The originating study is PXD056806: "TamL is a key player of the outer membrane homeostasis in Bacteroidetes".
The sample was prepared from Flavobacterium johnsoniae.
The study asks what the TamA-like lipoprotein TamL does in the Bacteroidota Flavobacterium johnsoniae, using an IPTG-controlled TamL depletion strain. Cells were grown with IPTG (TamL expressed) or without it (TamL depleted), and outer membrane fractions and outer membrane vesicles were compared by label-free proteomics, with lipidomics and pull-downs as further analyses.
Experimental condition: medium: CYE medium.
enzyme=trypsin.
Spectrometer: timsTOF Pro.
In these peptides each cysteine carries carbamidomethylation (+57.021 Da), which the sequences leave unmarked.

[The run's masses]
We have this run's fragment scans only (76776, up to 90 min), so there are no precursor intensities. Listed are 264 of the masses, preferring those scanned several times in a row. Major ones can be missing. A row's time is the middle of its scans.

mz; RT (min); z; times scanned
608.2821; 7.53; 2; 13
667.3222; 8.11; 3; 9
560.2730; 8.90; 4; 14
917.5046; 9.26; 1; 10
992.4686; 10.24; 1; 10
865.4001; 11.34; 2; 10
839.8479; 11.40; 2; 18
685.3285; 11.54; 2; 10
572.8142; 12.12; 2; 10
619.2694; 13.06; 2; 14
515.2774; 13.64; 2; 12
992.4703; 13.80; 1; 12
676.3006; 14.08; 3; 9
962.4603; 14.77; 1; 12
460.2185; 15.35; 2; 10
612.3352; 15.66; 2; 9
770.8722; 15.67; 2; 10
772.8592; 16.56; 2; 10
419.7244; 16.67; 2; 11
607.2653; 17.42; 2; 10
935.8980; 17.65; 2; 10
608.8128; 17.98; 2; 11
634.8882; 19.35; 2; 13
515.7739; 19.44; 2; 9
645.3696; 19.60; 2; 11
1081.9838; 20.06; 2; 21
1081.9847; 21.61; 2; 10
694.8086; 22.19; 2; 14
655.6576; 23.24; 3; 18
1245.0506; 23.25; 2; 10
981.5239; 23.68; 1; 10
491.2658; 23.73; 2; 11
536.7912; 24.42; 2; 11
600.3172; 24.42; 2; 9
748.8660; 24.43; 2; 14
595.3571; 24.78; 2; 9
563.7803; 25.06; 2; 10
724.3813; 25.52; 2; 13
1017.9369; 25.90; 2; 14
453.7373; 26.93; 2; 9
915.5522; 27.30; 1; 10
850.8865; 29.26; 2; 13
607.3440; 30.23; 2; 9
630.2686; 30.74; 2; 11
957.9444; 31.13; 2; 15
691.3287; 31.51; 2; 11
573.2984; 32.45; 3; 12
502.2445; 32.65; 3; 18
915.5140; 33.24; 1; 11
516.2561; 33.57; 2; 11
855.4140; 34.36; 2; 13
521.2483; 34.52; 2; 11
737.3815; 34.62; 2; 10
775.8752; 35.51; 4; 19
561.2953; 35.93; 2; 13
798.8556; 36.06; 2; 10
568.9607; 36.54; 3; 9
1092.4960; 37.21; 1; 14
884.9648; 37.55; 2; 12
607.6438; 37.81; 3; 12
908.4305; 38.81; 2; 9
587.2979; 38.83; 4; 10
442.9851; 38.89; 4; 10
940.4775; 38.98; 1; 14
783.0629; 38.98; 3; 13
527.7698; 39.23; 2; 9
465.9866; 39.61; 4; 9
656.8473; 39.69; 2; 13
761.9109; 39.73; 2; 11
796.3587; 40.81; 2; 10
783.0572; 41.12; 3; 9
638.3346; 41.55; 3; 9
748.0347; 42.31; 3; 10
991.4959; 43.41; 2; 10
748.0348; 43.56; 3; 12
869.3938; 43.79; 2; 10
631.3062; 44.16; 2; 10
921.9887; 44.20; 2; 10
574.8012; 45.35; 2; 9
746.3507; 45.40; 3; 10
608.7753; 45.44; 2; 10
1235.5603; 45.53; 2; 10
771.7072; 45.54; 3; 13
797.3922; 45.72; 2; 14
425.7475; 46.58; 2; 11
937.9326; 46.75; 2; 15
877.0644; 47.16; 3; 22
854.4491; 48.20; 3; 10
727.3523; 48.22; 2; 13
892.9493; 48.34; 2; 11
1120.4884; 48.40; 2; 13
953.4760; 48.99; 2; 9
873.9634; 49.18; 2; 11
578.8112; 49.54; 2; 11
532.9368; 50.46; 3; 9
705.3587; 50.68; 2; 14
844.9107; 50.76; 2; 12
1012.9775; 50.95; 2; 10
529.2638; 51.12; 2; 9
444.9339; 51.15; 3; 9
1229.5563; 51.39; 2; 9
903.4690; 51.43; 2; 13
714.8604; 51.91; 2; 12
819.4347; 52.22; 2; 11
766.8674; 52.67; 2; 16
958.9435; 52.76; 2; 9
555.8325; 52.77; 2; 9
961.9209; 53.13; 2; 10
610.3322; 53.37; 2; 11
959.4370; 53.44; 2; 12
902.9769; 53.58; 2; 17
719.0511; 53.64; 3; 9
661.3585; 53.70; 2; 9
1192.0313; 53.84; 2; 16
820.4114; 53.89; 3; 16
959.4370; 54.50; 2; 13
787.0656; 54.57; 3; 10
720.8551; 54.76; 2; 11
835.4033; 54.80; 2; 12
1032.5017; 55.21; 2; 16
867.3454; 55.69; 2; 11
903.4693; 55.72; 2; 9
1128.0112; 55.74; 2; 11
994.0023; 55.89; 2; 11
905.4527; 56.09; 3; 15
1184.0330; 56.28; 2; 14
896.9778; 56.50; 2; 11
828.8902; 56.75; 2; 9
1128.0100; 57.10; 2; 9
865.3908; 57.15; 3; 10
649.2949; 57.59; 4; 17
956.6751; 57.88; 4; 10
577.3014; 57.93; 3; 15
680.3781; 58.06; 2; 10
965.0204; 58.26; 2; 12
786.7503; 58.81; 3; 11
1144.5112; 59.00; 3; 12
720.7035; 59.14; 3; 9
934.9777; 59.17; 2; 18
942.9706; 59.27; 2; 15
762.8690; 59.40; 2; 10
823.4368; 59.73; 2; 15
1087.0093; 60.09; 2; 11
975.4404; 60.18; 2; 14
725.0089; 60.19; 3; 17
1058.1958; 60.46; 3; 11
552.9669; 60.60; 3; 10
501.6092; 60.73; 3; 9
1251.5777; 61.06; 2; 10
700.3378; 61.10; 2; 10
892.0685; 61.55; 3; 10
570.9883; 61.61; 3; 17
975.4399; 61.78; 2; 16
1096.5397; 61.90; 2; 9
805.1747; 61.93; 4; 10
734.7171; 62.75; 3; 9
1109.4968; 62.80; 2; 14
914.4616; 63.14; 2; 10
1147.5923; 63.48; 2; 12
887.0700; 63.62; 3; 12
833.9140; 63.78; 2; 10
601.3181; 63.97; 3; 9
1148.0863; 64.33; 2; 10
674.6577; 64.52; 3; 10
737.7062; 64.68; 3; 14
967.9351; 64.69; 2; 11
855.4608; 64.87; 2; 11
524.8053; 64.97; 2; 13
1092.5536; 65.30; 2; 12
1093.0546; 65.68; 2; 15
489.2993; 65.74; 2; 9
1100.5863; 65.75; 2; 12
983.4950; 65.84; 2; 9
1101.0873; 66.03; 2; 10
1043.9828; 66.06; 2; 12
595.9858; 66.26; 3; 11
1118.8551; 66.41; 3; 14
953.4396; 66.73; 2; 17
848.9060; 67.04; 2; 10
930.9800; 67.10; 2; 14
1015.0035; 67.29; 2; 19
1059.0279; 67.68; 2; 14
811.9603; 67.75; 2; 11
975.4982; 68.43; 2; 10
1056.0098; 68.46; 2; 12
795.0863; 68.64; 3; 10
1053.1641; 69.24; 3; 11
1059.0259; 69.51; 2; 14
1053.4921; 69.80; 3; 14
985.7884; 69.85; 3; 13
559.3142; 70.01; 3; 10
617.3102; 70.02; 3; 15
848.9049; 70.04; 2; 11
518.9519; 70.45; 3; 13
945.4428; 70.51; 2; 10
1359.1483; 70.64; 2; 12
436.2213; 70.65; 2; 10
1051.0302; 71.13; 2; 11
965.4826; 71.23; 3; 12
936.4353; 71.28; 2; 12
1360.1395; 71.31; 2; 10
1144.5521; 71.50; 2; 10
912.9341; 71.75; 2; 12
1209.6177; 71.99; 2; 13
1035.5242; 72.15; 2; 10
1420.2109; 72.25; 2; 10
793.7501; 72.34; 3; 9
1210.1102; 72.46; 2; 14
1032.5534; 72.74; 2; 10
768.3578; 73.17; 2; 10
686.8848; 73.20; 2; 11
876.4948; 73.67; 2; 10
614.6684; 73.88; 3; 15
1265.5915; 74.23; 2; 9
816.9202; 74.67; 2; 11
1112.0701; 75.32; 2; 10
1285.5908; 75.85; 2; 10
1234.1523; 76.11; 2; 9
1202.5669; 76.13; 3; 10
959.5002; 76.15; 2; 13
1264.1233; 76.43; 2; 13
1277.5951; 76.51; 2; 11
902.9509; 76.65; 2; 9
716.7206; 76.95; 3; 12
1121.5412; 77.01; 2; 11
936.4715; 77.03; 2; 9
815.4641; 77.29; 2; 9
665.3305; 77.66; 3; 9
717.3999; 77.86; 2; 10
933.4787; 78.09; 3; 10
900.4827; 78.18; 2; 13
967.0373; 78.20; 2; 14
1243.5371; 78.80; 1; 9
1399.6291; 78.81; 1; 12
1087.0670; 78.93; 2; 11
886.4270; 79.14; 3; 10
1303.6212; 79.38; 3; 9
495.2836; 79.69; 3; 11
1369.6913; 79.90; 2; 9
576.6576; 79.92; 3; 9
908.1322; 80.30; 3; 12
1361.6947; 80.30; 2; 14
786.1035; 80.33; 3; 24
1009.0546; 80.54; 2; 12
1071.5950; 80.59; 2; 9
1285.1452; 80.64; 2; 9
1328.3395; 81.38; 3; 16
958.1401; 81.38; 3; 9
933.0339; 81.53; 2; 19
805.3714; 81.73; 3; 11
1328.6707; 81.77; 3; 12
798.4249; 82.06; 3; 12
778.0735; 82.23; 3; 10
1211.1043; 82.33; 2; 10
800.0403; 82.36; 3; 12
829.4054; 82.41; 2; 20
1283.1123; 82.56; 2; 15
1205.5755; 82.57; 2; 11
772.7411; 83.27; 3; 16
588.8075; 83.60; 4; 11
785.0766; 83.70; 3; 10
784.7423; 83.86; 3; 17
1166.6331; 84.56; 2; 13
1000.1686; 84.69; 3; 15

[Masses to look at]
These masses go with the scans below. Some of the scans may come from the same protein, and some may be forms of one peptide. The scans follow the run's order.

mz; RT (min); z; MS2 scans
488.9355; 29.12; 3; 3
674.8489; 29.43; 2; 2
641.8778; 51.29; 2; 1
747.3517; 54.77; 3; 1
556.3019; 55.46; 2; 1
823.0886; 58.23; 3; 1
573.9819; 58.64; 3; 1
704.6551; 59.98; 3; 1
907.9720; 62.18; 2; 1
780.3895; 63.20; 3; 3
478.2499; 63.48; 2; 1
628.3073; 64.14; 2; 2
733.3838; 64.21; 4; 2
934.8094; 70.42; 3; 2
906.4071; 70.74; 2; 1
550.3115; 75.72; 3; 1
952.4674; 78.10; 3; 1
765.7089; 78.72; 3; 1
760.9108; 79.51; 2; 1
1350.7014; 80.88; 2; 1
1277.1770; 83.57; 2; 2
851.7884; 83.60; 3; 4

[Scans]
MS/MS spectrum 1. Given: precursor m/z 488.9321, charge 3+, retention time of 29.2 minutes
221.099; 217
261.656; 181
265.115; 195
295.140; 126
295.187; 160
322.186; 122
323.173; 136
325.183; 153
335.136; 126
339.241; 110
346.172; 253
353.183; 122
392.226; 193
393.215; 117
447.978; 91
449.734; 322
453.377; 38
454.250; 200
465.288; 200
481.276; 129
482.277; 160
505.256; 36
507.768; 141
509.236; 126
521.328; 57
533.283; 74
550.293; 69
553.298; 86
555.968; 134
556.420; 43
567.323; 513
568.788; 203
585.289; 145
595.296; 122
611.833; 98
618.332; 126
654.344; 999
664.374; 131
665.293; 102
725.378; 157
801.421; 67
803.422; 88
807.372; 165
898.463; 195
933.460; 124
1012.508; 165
Assignment: NKPLNPFTYKDK (almost certain)
Protein: NADH:ubiquinone reductase (non-electrogenic) (SAMN05444388_110134, A0A1M5STV2)
Matched peaks: 553.298 [y4] | 654.344 [y5] | 801.421 [y6] | 898.463 [y7] | 449.734 [y7++] | 1012.508 [y8] | 611.833 [y10++] | 567.323 [b5] | 664.374 [b6] | 322.186 [b3-H2O] | 323.173 [b3-NH3] | 550.293 [b5-NH3] | 339.241 [internal-KPL] | 393.215 [internal-TYK] | 509.236 [internal-PFTY]

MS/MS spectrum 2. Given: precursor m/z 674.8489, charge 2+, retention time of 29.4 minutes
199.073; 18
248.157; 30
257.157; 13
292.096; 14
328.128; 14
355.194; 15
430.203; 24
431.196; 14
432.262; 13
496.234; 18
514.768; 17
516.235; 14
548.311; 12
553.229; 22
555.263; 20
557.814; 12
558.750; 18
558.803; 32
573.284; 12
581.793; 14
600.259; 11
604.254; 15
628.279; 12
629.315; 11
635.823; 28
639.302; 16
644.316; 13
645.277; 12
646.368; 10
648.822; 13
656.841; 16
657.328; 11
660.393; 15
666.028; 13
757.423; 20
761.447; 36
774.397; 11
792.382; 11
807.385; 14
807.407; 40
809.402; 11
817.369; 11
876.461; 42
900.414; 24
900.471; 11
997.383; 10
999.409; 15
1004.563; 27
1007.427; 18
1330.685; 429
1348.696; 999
Assignment: ESQKDTLDALTK (highly likely)
Protein: NADH:ubiquinone reductase (non-electrogenic) (SAMN05444388_110134, A0A1M5STV2)
Matched peaks: 248.157 [y2] | 660.393 [y6] | 761.447 [y7] | 876.461 [y8] | 1004.563 [y9] | 557.814 [y10-H2O++] | 199.073 [b2-H2O] | 1348.696 [precursor]

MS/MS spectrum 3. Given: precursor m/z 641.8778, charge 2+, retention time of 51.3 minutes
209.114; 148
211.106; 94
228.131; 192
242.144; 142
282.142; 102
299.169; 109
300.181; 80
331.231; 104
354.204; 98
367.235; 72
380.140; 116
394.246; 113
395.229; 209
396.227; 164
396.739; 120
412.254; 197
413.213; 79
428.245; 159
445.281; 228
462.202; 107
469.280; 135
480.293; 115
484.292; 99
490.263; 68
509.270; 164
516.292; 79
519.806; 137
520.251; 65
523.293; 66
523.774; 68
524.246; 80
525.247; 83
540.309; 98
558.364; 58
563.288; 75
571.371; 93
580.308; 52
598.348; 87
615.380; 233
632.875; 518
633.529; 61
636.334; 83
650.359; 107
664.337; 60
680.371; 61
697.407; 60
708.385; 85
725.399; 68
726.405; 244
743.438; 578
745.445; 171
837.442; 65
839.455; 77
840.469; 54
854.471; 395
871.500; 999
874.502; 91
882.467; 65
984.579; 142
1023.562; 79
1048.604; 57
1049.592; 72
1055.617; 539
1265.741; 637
Assignment: QVAIQQGLNLAK (almost certain)
Protein: NADH:ubiquinone reductase (non-electrogenic) (SAMN05444388_110134, A0A1M5STV2)
Matched peaks: 331.231 [y3] | 445.281 [y4] | 558.364 [y5] | 615.380 [y6] | 743.438 [y7] | 871.500 [y8] | 984.579 [y9] | 1055.617 [y10] | 228.131 [b2] | 299.169 [b3] | 412.254 [b4] | 540.309 [b5] | 725.399 [b7] | 428.245 [y4-NH3] | 598.348 [y6-NH3] | 726.405 [y7-NH3] | 854.471 [y8-NH3] | 519.806 [y10-NH3++] | 211.106 [b2-NH3] | 282.142 [b3-NH3] | 394.246 [b4-H2O] | 395.229 [b4-NH3] | 523.293 [b5-NH3] | 650.359 [b6-H2O] | 632.875 [precursor-H2O++] | 413.213 [internal-QGLN]

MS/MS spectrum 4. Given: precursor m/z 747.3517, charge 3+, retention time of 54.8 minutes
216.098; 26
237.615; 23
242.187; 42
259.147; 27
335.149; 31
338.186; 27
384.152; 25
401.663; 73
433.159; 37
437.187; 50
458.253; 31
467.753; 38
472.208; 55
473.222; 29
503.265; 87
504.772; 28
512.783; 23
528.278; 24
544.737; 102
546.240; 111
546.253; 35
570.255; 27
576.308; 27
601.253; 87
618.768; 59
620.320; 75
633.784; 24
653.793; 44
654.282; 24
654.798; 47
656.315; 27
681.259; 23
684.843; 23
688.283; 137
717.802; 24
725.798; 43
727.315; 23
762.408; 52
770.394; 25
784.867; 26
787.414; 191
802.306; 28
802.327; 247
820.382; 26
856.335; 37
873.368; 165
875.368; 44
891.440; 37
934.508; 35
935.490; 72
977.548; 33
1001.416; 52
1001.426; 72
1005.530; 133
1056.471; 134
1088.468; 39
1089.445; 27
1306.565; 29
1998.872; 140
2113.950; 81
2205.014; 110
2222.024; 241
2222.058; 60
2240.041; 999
Assignment: KLTDSEIFAFSQANSEHCR (almost certain)
Protein: Phosphoribosylformylglycinamidine synthase (purL, A5FAQ1)
Matched peaks: 335.149 [y2] | 472.208 [y3] | 601.253 [y4] | 688.283 [y5] | 802.327 [y6] | 401.663 [y6++] | 873.368 [y7] | 437.187 [y7++] | 1001.426 [y8] | 1088.468 [y9] | 544.737 [y9++] | 1306.565 [y11] | 653.793 [y11++] | 727.315 [y12++] | 1998.872 [y17] | 1056.471 [y18++] | 242.187 [b2] | 458.253 [b4] | 787.414 [b7] | 467.753 [b8++] | 1005.530 [b9] | 503.265 [b9++] | 620.320 [b11++] | 856.335 [y7-NH3] | 656.315 [b6-H2O] | 770.394 [b7-NH3] | 2240.041 [precursor] | 216.098 [internal-SQ] | 433.159 [internal-TDSE]

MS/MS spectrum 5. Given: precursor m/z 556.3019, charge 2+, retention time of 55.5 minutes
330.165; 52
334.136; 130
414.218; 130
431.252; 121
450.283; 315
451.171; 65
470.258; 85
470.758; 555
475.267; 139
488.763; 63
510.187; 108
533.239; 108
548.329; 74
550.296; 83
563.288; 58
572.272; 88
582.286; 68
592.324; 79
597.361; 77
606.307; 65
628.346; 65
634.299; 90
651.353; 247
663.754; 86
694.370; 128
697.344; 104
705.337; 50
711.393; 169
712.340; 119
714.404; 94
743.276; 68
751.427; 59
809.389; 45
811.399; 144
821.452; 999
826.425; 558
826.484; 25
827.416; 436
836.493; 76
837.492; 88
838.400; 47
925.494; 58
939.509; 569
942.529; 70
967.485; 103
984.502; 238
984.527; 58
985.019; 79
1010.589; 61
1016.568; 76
Assignment: TALDNFFKR (almost certain)
Protein: Phosphoribosylformylglycinamidine synthase (purL, A5FAQ1)
Matched peaks: 450.283 [y3] | 597.361 [y4] | 711.393 [y5] | 826.425 [y6] | 939.509 [y7] | 470.258 [y7++] | 809.389 [b7] | 694.370 [y5-NH3]

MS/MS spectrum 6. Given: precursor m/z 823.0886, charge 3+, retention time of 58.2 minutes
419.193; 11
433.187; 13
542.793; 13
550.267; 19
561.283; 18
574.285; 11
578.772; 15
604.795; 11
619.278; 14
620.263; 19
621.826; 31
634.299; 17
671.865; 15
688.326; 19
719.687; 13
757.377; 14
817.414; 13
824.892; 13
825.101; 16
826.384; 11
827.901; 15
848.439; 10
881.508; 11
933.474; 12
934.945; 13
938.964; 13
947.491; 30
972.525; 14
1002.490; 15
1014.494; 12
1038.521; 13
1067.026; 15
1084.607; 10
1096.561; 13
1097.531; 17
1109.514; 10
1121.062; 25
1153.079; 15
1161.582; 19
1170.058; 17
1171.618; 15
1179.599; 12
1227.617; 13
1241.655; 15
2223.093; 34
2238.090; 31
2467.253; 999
Assignment: KTSQENPNDIVSAYKDNVAFVK (highly likely)
Protein: Phosphoribosylformylglycinamidine synthase (purL, A5FAQ1)
Matched peaks: 1241.655 [y11] | 947.491 [y17++] | 2238.090 [y20] | 574.285 [b5] | 688.326 [b6] | 1002.490 [b18++] | 604.795 [b11-H2O++] | 817.414 [precursor-NH3+++] | 2467.253 [precursor]

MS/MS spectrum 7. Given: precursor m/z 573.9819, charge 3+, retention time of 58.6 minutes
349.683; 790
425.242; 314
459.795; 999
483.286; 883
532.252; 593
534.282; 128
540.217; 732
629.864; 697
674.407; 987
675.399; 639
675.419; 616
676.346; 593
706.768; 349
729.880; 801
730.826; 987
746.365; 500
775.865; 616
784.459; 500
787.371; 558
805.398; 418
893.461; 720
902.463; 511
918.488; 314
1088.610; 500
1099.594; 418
Assignment: ELVNHPDIQVTLVDK (about even)
Protein: NADH:ubiquinone reductase (non-electrogenic) (SAMN05444388_110134, A0A1M5STV2), if the peptide is right
Matched peaks: 674.407 [y6] | 805.398 [b7] | 784.459 [y7-H2O] | 787.371 [b7-H2O]

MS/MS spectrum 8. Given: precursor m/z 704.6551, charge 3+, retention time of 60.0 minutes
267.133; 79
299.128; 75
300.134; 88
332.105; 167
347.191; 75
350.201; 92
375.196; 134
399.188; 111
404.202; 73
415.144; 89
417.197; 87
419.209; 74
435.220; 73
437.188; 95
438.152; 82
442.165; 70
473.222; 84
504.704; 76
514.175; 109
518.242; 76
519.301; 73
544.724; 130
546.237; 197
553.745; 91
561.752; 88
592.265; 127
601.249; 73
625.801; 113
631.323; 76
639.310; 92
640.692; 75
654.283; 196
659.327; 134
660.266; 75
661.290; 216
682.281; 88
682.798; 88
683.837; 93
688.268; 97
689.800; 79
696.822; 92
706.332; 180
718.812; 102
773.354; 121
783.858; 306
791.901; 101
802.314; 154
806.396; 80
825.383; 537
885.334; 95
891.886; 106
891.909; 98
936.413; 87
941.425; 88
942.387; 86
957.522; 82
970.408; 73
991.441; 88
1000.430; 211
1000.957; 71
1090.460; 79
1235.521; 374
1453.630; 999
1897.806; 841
Against scan 4, the neutral mass is about 128.09 Da lighter. Shared peaks include that scan's y4, y6, y7++ and y9++. Moved by the same mass: scan 4's b7 to 659.327 (b6 here).
Assignment: LTDSEIFAFSQANSEHCR (almost certain)
Protein: Phosphoribosylformylglycinamidine synthase (purL, A5FAQ1)
Matched peaks: 601.249 [y4] | 802.314 [y6] | 437.188 [y7++] | 544.724 [y9++] | 1235.521 [y10] | 1453.630 [y12] | 783.858 [y13++] | 891.886 [y15++] | 1897.806 [y16] | 417.197 [b4] | 546.237 [b5] | 659.327 [b6] | 806.396 [b7] | 718.812 [y12-NH3++] | 399.188 [b4-H2O] | 518.242 [a5] | 631.323 [a6] | 332.105 [internal-DSE]

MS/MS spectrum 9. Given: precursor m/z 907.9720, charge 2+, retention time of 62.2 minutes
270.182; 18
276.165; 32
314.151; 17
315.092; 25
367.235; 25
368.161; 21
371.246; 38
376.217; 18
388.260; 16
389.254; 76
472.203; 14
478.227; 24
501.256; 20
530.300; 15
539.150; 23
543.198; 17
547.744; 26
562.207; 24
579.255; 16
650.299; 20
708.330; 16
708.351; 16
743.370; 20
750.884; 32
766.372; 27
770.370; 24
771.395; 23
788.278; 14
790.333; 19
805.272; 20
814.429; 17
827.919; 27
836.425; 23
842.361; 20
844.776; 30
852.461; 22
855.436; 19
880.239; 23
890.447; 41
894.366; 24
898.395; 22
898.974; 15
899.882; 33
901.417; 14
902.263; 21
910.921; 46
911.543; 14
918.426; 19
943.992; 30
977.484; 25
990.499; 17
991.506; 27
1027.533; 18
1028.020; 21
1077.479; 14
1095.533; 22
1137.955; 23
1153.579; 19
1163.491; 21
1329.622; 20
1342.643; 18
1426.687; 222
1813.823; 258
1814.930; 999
Assignment: FKLPYAEDQYNIVSK (highly likely)
Protein: Phosphoribosylformylglycinamidine synthase (purL, A5FAQ1)
Matched peaks: 1095.533 [y9] | 1329.622 [y11] | 1426.687 [y12] | 276.165 [b2] | 389.254 [b3] | 371.246 [b3-H2O] | 898.974 [precursor-H2O++] | 1814.930 [precursor]

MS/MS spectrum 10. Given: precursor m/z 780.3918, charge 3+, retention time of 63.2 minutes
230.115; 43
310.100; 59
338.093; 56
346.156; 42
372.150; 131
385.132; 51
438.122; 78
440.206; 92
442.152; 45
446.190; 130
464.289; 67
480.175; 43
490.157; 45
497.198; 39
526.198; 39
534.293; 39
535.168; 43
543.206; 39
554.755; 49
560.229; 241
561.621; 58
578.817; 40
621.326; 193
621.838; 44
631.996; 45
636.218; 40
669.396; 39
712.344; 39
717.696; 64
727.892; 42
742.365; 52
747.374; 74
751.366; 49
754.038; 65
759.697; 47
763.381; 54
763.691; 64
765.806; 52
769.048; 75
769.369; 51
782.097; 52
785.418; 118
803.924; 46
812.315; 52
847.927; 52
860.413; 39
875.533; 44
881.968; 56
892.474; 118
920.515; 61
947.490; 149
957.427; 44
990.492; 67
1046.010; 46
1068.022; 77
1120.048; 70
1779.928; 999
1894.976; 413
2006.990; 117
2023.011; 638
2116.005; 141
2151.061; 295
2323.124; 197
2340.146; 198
Against scan 6, this peptide measures about 128.09 Da lighter. The peaks in common include scan 6's y17++. Moved by the same mass: that scan's b5 to 446.190 (b4 here), b6 to 560.229 (b5 here).
Assignment: TSQENPNDIVSAYKDNVAFVK (highly likely)
Protein: Phosphoribosylformylglycinamidine synthase (purL, A5FAQ1)
Matched peaks: 464.289 [y4] | 920.515 [y8] | 621.326 [y11++] | 1779.928 [y16] | 947.490 [y17++] | 2023.011 [y18] | 2151.061 [y19] | 717.696 [y19+++] | 446.190 [b4] | 560.229 [b5] | 881.968 [y16-NH3++] | 543.206 [b5-NH3] | 372.150 [internal-QEN]

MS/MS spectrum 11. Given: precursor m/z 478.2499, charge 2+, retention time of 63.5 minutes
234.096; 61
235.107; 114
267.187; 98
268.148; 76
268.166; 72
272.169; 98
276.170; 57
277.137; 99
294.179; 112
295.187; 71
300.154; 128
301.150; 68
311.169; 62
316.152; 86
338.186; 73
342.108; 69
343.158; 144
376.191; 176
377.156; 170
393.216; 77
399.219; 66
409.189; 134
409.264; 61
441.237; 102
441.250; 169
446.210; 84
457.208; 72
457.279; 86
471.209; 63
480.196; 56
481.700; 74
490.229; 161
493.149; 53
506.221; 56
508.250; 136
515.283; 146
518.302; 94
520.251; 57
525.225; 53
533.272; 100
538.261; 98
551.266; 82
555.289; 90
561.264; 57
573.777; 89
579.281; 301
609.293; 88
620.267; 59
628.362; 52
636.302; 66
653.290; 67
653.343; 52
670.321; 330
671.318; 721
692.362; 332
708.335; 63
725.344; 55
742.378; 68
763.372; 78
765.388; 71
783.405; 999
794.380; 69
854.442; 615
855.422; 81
Relative to scan 5, the neutral mass is about 156.10 Da lighter. Shifted by that mass: scan 5's y3 to 294.179 (y2 here), y4 to 441.250 (y3 here), y5 to 555.289 (y4 here), y6 to 670.321 (y5 here), y7 to 783.405 (y6 here).
Assignment: TALDNFFK (almost certain)
Protein: Phosphoribosylformylglycinamidine synthase (purL, A5FAQ1)
Matched peaks: 294.179 [y2] | 441.250 [y3] | 555.289 [y4] | 670.321 [y5] | 783.405 [y6] | 854.442 [y7] | 276.170 [y2-H2O] | 653.290 [y5-NH3] | 765.388 [y6-H2O] | 268.166 [b3-H2O] | 300.154 [internal-ALD] | 409.189 [internal-NFF] | 490.229 [internal-LDNF]

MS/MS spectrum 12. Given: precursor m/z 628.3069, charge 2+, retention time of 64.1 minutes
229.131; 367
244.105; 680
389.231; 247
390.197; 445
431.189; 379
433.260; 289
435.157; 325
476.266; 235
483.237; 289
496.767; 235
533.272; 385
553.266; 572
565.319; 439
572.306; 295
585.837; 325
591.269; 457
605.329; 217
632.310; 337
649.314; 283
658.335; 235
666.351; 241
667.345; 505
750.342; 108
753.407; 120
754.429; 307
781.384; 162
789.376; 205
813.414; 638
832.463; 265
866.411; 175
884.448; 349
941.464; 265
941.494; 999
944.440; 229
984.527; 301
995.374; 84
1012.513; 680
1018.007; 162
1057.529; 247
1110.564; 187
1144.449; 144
Assignment: GWAGAFLYNEK (almost certain)
Protein: Phosphoribosylformylglycinamidine synthase (purL, A5FAQ1)
Matched peaks: 390.197 [y3] | 553.266 [y4] | 666.351 [y5] | 813.414 [y6] | 884.448 [y7] | 941.464 [y8] | 1012.513 [y9] | 244.105 [b2] | 866.411 [b8] | 649.314 [y5-NH3]

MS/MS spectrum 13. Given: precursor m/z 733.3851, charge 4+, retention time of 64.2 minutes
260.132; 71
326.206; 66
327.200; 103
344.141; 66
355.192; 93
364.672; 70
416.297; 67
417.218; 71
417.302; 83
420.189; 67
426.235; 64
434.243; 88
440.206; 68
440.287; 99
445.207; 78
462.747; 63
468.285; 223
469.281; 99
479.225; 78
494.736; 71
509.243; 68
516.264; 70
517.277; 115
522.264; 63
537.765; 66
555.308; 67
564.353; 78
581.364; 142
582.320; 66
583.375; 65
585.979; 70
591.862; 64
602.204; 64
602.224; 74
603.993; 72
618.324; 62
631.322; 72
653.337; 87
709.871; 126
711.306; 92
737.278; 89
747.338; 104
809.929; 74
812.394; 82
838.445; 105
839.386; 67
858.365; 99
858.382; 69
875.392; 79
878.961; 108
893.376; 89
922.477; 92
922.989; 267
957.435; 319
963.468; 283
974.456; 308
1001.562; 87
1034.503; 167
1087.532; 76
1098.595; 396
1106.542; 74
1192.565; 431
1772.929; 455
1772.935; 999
Assignment: QKYPNDEVIAPGTVIISAAGNCTDIRK (almost certain)
Protein: Phosphoribosylformylglycinamidine synthase (purL, A5FAQ1)
Matched peaks: 416.297 [y3] | 963.468 [y8] | 1034.503 [y9] | 1192.565 [y11] | 653.337 [y12++] | 709.871 [y13++] | 809.929 [y15++] | 838.445 [y16++] | 1772.935 [y17] | 922.477 [y18++] | 517.277 [b4] | 631.322 [b5] | 875.392 [b7] | 974.456 [b8] | 1087.532 [b9] | 445.207 [y7-NH3++] | 509.243 [y9-NH3++] | 364.672 [b6-H2O++] | 858.365 [b7-NH3] | 957.435 [b8-NH3] | 479.225 [b8-NH3++] | 581.364 [internal-PGTVII]

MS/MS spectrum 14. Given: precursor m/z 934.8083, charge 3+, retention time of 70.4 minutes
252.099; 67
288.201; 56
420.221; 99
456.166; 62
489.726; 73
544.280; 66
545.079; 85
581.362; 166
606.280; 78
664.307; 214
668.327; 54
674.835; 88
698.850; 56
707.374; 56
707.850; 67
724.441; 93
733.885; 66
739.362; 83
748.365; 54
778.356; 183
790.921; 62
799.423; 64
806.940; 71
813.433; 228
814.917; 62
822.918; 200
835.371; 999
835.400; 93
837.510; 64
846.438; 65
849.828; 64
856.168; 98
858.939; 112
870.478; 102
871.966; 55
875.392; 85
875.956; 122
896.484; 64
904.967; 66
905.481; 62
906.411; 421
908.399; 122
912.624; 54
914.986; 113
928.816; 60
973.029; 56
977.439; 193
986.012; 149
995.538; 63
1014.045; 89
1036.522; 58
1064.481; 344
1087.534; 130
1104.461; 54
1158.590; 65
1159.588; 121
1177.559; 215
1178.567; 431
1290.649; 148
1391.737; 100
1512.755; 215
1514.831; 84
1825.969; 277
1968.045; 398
Compared with scan 13, this peptide measures about 128.11 Da lighter. The peaks in common include scan 13's b7 and b9. Shifted by that mass: scan 13's y8 to 835.371 (y7 here), y9 to 906.411 (y8 here), y11 to 1064.481 (y10 here).
Assignment: QKYPNDEVIAPGTVIISAAGNCTDIR (almost certain)
Protein: Phosphoribosylformylglycinamidine synthase (purL, A5FAQ1)
Matched peaks: 288.201 [y2] | 664.307 [y5] | 778.356 [y6] | 835.371 [y7] | 906.411 [y8] | 977.439 [y9] | 1064.481 [y10] | 1177.559 [y11] | 1290.649 [y12] | 822.918 [y16++] | 914.986 [y18++] | 420.221 [b3] | 875.392 [b7] | 1087.534 [b9] | 544.280 [b9++] | 1158.590 [b10] | 1512.755 [b14] | 813.433 [b15++] | 1825.969 [b17] | 1968.045 [b19] | 698.850 [b13-NH3++] | 748.365 [b14-NH3++] | 904.967 [b17-NH3++] | 928.816 [precursor-H2O+++] | 581.362 [internal-PGTVII] | 668.327 [internal-PNDEVI]

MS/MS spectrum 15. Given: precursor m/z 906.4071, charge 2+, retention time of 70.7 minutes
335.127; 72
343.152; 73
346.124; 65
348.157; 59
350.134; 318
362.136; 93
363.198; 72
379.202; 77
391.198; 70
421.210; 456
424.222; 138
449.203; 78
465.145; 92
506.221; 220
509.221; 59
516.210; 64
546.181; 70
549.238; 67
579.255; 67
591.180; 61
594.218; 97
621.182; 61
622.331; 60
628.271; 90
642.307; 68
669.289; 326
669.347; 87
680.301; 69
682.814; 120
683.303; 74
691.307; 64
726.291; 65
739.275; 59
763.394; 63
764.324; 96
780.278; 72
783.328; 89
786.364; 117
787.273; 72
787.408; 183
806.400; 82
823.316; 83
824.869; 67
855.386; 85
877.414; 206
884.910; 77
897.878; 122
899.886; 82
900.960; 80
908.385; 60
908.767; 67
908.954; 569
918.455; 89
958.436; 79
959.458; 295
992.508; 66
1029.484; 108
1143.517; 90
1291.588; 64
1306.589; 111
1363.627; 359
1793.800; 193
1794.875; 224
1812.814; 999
Assignment: YADVGYNAGDFESYLK (highly likely)
Protein: Phosphoribosylformylglycinamidine synthase (purL, A5FAQ1)
Matched peaks: 958.436 [y8] | 1029.484 [y9] | 1143.517 [y10] | 1306.589 [y11] | 1363.627 [y12] | 824.869 [y15++] | 350.134 [b3] | 449.203 [b4] | 506.221 [b5] | 669.289 [b6] | 783.328 [b7]

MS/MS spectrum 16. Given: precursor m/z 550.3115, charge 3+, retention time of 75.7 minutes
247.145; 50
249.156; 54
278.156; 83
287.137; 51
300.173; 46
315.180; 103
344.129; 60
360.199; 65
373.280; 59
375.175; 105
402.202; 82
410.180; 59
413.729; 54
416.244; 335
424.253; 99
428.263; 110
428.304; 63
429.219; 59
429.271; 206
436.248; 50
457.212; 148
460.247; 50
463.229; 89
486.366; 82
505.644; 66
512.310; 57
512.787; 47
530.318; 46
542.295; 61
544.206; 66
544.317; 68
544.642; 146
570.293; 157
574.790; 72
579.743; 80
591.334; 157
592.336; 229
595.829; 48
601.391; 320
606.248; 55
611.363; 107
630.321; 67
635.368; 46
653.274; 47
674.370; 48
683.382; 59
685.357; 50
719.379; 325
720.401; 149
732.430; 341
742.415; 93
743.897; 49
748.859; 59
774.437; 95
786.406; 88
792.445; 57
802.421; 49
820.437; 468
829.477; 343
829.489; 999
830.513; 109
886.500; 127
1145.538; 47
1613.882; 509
Assignment: KWLYQTPMDILIK (almost certain)
Protein: Phosphoribosylformylglycinamidine synthase (purL, A5FAQ1)
Matched peaks: 373.280 [y3] | 486.366 [y4] | 601.391 [y5] | 732.430 [y6] | 829.489 [y7] | 315.180 [b2] | 428.263 [b3] | 591.334 [b4] | 719.379 [b5] | 360.199 [b5++] | 820.437 [b6] | 802.421 [b6-H2O] | 402.202 [b6-NH3++] | 1145.538 [b9-H2O] | 630.321 [b10-NH3++] | 792.445 [a6] | 544.642 [precursor-NH3+++] | 300.173 [internal-WL] | 344.129 [internal-PMD] | 457.212 [internal-PMDI] | 570.293 [internal-PMDIL] | 683.382 [internal-PMDILI]

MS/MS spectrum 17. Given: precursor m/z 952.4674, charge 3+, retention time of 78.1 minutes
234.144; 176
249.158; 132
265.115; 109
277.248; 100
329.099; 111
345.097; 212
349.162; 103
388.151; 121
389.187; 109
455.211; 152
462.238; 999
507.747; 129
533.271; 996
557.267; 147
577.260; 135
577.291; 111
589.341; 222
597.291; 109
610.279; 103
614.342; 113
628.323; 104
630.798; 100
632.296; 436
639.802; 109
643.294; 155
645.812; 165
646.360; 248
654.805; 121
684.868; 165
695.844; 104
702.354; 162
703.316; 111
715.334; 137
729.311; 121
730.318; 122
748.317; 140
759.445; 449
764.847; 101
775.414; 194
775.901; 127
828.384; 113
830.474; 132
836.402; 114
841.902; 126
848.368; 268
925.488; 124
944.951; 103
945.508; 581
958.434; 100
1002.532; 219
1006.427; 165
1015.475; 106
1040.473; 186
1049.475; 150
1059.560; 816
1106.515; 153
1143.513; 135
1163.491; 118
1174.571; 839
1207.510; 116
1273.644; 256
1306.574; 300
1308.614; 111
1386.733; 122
Assignment: EYPELDTSASNVYLVDGGDALLAPMSK (highly likely)
Protein: NADH:ubiquinone reductase (non-electrogenic) (SAMN05444388_110134, A0A1M5STV2)
Matched peaks: 234.144 [y2] | 462.238 [y4] | 533.271 [y5] | 646.360 [y6] | 759.445 [y7] | 830.474 [y8] | 945.508 [y9] | 1002.532 [y10] | 1059.560 [y11] | 1174.571 [y12] | 1273.644 [y13] | 1386.733 [y14] | 775.414 [y15++] | 925.488 [y18++] | 632.296 [b5] | 848.368 [b7] | 1006.427 [b9] | 1207.510 [b11] | 1306.574 [b12] | 628.323 [y13-H2O++] | 684.868 [y14-H2O++] | 729.311 [b6-H2O] | 265.115 [a2] | 455.211 [internal-PELD] | 643.294 [internal-PELDTS]

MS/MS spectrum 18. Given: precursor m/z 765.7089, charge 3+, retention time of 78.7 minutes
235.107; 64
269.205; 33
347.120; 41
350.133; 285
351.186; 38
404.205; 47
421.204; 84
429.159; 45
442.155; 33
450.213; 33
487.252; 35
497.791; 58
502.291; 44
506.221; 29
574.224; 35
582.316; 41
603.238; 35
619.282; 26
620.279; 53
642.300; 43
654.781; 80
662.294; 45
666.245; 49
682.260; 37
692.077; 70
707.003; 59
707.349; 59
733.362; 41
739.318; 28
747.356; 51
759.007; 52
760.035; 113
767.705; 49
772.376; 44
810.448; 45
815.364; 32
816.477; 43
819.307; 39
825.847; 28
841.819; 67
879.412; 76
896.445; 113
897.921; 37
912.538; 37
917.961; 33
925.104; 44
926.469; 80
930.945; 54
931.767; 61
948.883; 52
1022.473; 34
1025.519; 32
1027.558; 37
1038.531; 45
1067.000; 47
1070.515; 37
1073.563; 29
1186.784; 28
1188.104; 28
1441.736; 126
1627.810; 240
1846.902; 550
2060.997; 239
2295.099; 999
Compared with scan 15, the neutral mass is about 483.31 Da heavier. The peaks in common include scan 15's b3 and b5. Moved by the same mass: that scan's y8 to 1441.736 (y12 here), y12 to 1846.902 (y16 here).
Assignment: YADVGYNAGDFESYLKDVLR (highly likely)
Protein: Phosphoribosylformylglycinamidine synthase (purL, A5FAQ1)
Matched peaks: 502.291 [y4] | 1441.736 [y12] | 1846.902 [y16] | 2060.997 [y18] | 235.107 [b2] | 350.133 [b3] | 506.221 [b5] | 1022.473 [y18-NH3++] | 760.035 [precursor-NH3+++] | 2295.099 [precursor]

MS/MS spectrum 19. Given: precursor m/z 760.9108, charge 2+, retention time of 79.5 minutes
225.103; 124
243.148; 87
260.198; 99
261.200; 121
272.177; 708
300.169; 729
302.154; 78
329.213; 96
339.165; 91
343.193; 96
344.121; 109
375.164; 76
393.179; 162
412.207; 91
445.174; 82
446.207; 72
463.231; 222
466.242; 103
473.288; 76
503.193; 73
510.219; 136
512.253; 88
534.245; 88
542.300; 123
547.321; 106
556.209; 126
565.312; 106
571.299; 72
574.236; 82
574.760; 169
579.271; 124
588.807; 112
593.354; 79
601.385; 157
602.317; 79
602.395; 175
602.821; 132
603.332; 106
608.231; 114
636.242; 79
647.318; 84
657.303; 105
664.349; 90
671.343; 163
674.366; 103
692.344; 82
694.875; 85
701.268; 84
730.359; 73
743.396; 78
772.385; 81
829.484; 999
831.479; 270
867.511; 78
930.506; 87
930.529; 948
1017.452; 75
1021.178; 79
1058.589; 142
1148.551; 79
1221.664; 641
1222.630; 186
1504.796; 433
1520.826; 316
Against scan 16, this peptide measures about 128.11 Da lighter. Shared peaks include that scan's y5 and y7. Moved by the same mass: that scan's b4 to 463.231 (b3 here), b6 to 692.344 (b5 here).
Assignment: WLYQTPMDILIK (almost certain)
Protein: Phosphoribosylformylglycinamidine synthase (purL, A5FAQ1)
Matched peaks: 260.198 [y2] | 601.385 [y5] | 829.484 [y7] | 930.529 [y8] | 1058.589 [y9] | 1221.664 [y10] | 300.169 [b2] | 463.231 [b3] | 692.344 [b5] | 1148.551 [b9] | 602.317 [y10-H2O++] | 602.821 [y10-NH3++] | 1017.452 [b8-H2O] | 272.177 [a2] | 664.349 [a5] | 375.164 [internal-YQT-H2O] | 393.179 [internal-YQT] | 445.174 [internal-TPMD]

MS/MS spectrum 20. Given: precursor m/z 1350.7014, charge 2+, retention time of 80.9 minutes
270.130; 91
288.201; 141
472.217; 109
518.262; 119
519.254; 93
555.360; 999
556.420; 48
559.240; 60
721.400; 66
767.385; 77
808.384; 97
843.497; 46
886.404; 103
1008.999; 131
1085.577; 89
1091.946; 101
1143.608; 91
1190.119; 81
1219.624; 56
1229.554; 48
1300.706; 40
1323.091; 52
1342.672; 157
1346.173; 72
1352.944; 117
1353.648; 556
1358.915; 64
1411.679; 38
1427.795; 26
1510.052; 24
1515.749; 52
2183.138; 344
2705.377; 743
Assignment: ATMITPWSTNAVEITQNMGVPGIIR (about even)
Protein: Phosphoribosylformylglycinamidine synthase (purL, A5FAQ1), if the peptide is right
Matched peaks: 288.201 [y2] | 555.360 [y5] | 1427.795 [y13] | 2183.138 [y20] | 518.262 [b5] | 1515.749 [b14] | 1190.119 [y22-H2O++] | 472.217 [internal-TPWS]

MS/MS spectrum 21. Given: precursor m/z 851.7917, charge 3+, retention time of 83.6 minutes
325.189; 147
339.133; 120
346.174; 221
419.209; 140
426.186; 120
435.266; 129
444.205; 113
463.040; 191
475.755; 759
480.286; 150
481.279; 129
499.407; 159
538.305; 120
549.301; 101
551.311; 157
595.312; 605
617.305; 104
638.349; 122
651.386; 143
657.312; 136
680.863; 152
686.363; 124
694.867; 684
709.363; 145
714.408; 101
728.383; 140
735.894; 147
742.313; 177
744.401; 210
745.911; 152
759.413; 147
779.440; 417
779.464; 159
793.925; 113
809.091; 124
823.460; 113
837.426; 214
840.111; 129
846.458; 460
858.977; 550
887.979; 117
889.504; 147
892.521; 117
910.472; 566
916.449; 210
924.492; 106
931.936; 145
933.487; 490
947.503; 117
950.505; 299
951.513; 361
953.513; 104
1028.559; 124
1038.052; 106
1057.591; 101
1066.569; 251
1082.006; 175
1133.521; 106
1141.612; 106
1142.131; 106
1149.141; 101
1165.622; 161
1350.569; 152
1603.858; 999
Assignment: QQNAGPLQLPLNNVGVMALDYLGK (highly likely)
Protein: Phosphoribosylformylglycinamidine synthase (purL, A5FAQ1)
Matched peaks: 480.286 [y4] | 595.312 [y5] | 779.440 [y7] | 910.472 [y8] | 1066.569 [y10] | 1165.622 [y11] | 1603.858 [y15] | 858.977 [y16++] | 1149.141 [y22++] | 709.363 [b7] | 837.426 [b8] | 950.505 [b9] | 793.925 [y15-NH3++] | 933.487 [b9-NH3] | 325.189 [internal-PLN] | 538.305 [internal-PLNNV]

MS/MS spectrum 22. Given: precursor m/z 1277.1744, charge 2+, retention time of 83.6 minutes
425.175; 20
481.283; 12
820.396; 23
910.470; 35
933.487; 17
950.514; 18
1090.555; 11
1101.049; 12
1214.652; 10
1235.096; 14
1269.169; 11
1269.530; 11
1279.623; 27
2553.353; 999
Assignment: QQNAGPLQLPLNNVGVMALDYLGK (about even)
Protein: Phosphoribosylformylglycinamidine synthase (purL, A5FAQ1), if the peptide is right
Matched peaks: 910.470 [y8] | 950.514 [b9] | 425.175 [b4-NH3] | 820.396 [b8-NH3] | 933.487 [b9-NH3] | 2553.353 [precursor]

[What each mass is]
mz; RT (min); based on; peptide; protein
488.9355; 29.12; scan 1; NKPLNPFTYKDK; NADH:ubiquinone reductase (non-electrogenic) (A0A1M5STV2)
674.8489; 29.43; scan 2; ESQKDTLDALTK; NADH:ubiquinone reductase (non-electrogenic) (A0A1M5STV2)
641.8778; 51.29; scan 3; QVAIQQGLNLAK; NADH:ubiquinone reductase (non-electrogenic) (A0A1M5STV2)
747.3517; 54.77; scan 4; KLTDSEIFAFSQANSEHCR; purL
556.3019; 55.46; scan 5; TALDNFFKR; purL
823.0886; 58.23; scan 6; KTSQENPNDIVSAYKDNVAFVK; purL
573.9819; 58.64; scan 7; ELVNHPDIQVTLVDK (uncertain); NADH:ubiquinone reductase (non-electrogenic) (A0A1M5STV2), if the peptide is right
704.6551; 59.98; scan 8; LTDSEIFAFSQANSEHCR; purL
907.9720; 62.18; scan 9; FKLPYAEDQYNIVSK; purL
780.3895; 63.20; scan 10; TSQENPNDIVSAYKDNVAFVK; purL
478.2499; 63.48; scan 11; TALDNFFK; purL
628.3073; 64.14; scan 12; GWAGAFLYNEK; purL
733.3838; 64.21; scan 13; QKYPNDEVIAPGTVIISAAGNCTDIRK; purL
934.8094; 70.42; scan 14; QKYPNDEVIAPGTVIISAAGNCTDIR; purL
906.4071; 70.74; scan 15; YADVGYNAGDFESYLK; purL
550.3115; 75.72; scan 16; KWLYQTPMDILIK; purL
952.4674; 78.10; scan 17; EYPELDTSASNVYLVDGGDALLAPMSK; NADH:ubiquinone reductase (non-electrogenic) (A0A1M5STV2)
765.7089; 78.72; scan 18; YADVGYNAGDFESYLKDVLR; purL
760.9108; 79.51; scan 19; WLYQTPMDILIK; purL
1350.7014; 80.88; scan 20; ATMITPWSTNAVEITQNMGVPGIIR (uncertain); purL, if the peptide is right
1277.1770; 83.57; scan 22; QQNAGPLQLPLNNVGVMALDYLGK (uncertain); purL, if the peptide is right
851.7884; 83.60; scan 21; QQNAGPLQLPLNNVGVMALDYLGK; purL

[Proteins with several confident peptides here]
- Scans 1, 2, 3 and 17: 4 peptides of NADH:ubiquinone reductase (non-electrogenic) (SAMN05444388_110134, A0A1M5STV2). These scans cover residues 183-221, 316-327 and 335-346 of its 422 residues. Scan 7 may belong here too.
- Scans 4, 5, 6, 8, 9, 10, 11, 12, 13, 14, 15, 16, 18, 19 and 21: 15 peptides of Phosphoribosylformylglycinamidine synthase (purL, A5FAQ1). These scans cover residues 151-169, 194-215, 309-321, 569-588, 613-636, 729-755, 1036-1046, 1049-1057 and 1132-1146 of its 1217 residues. Scans 20 and 22 may belong here too.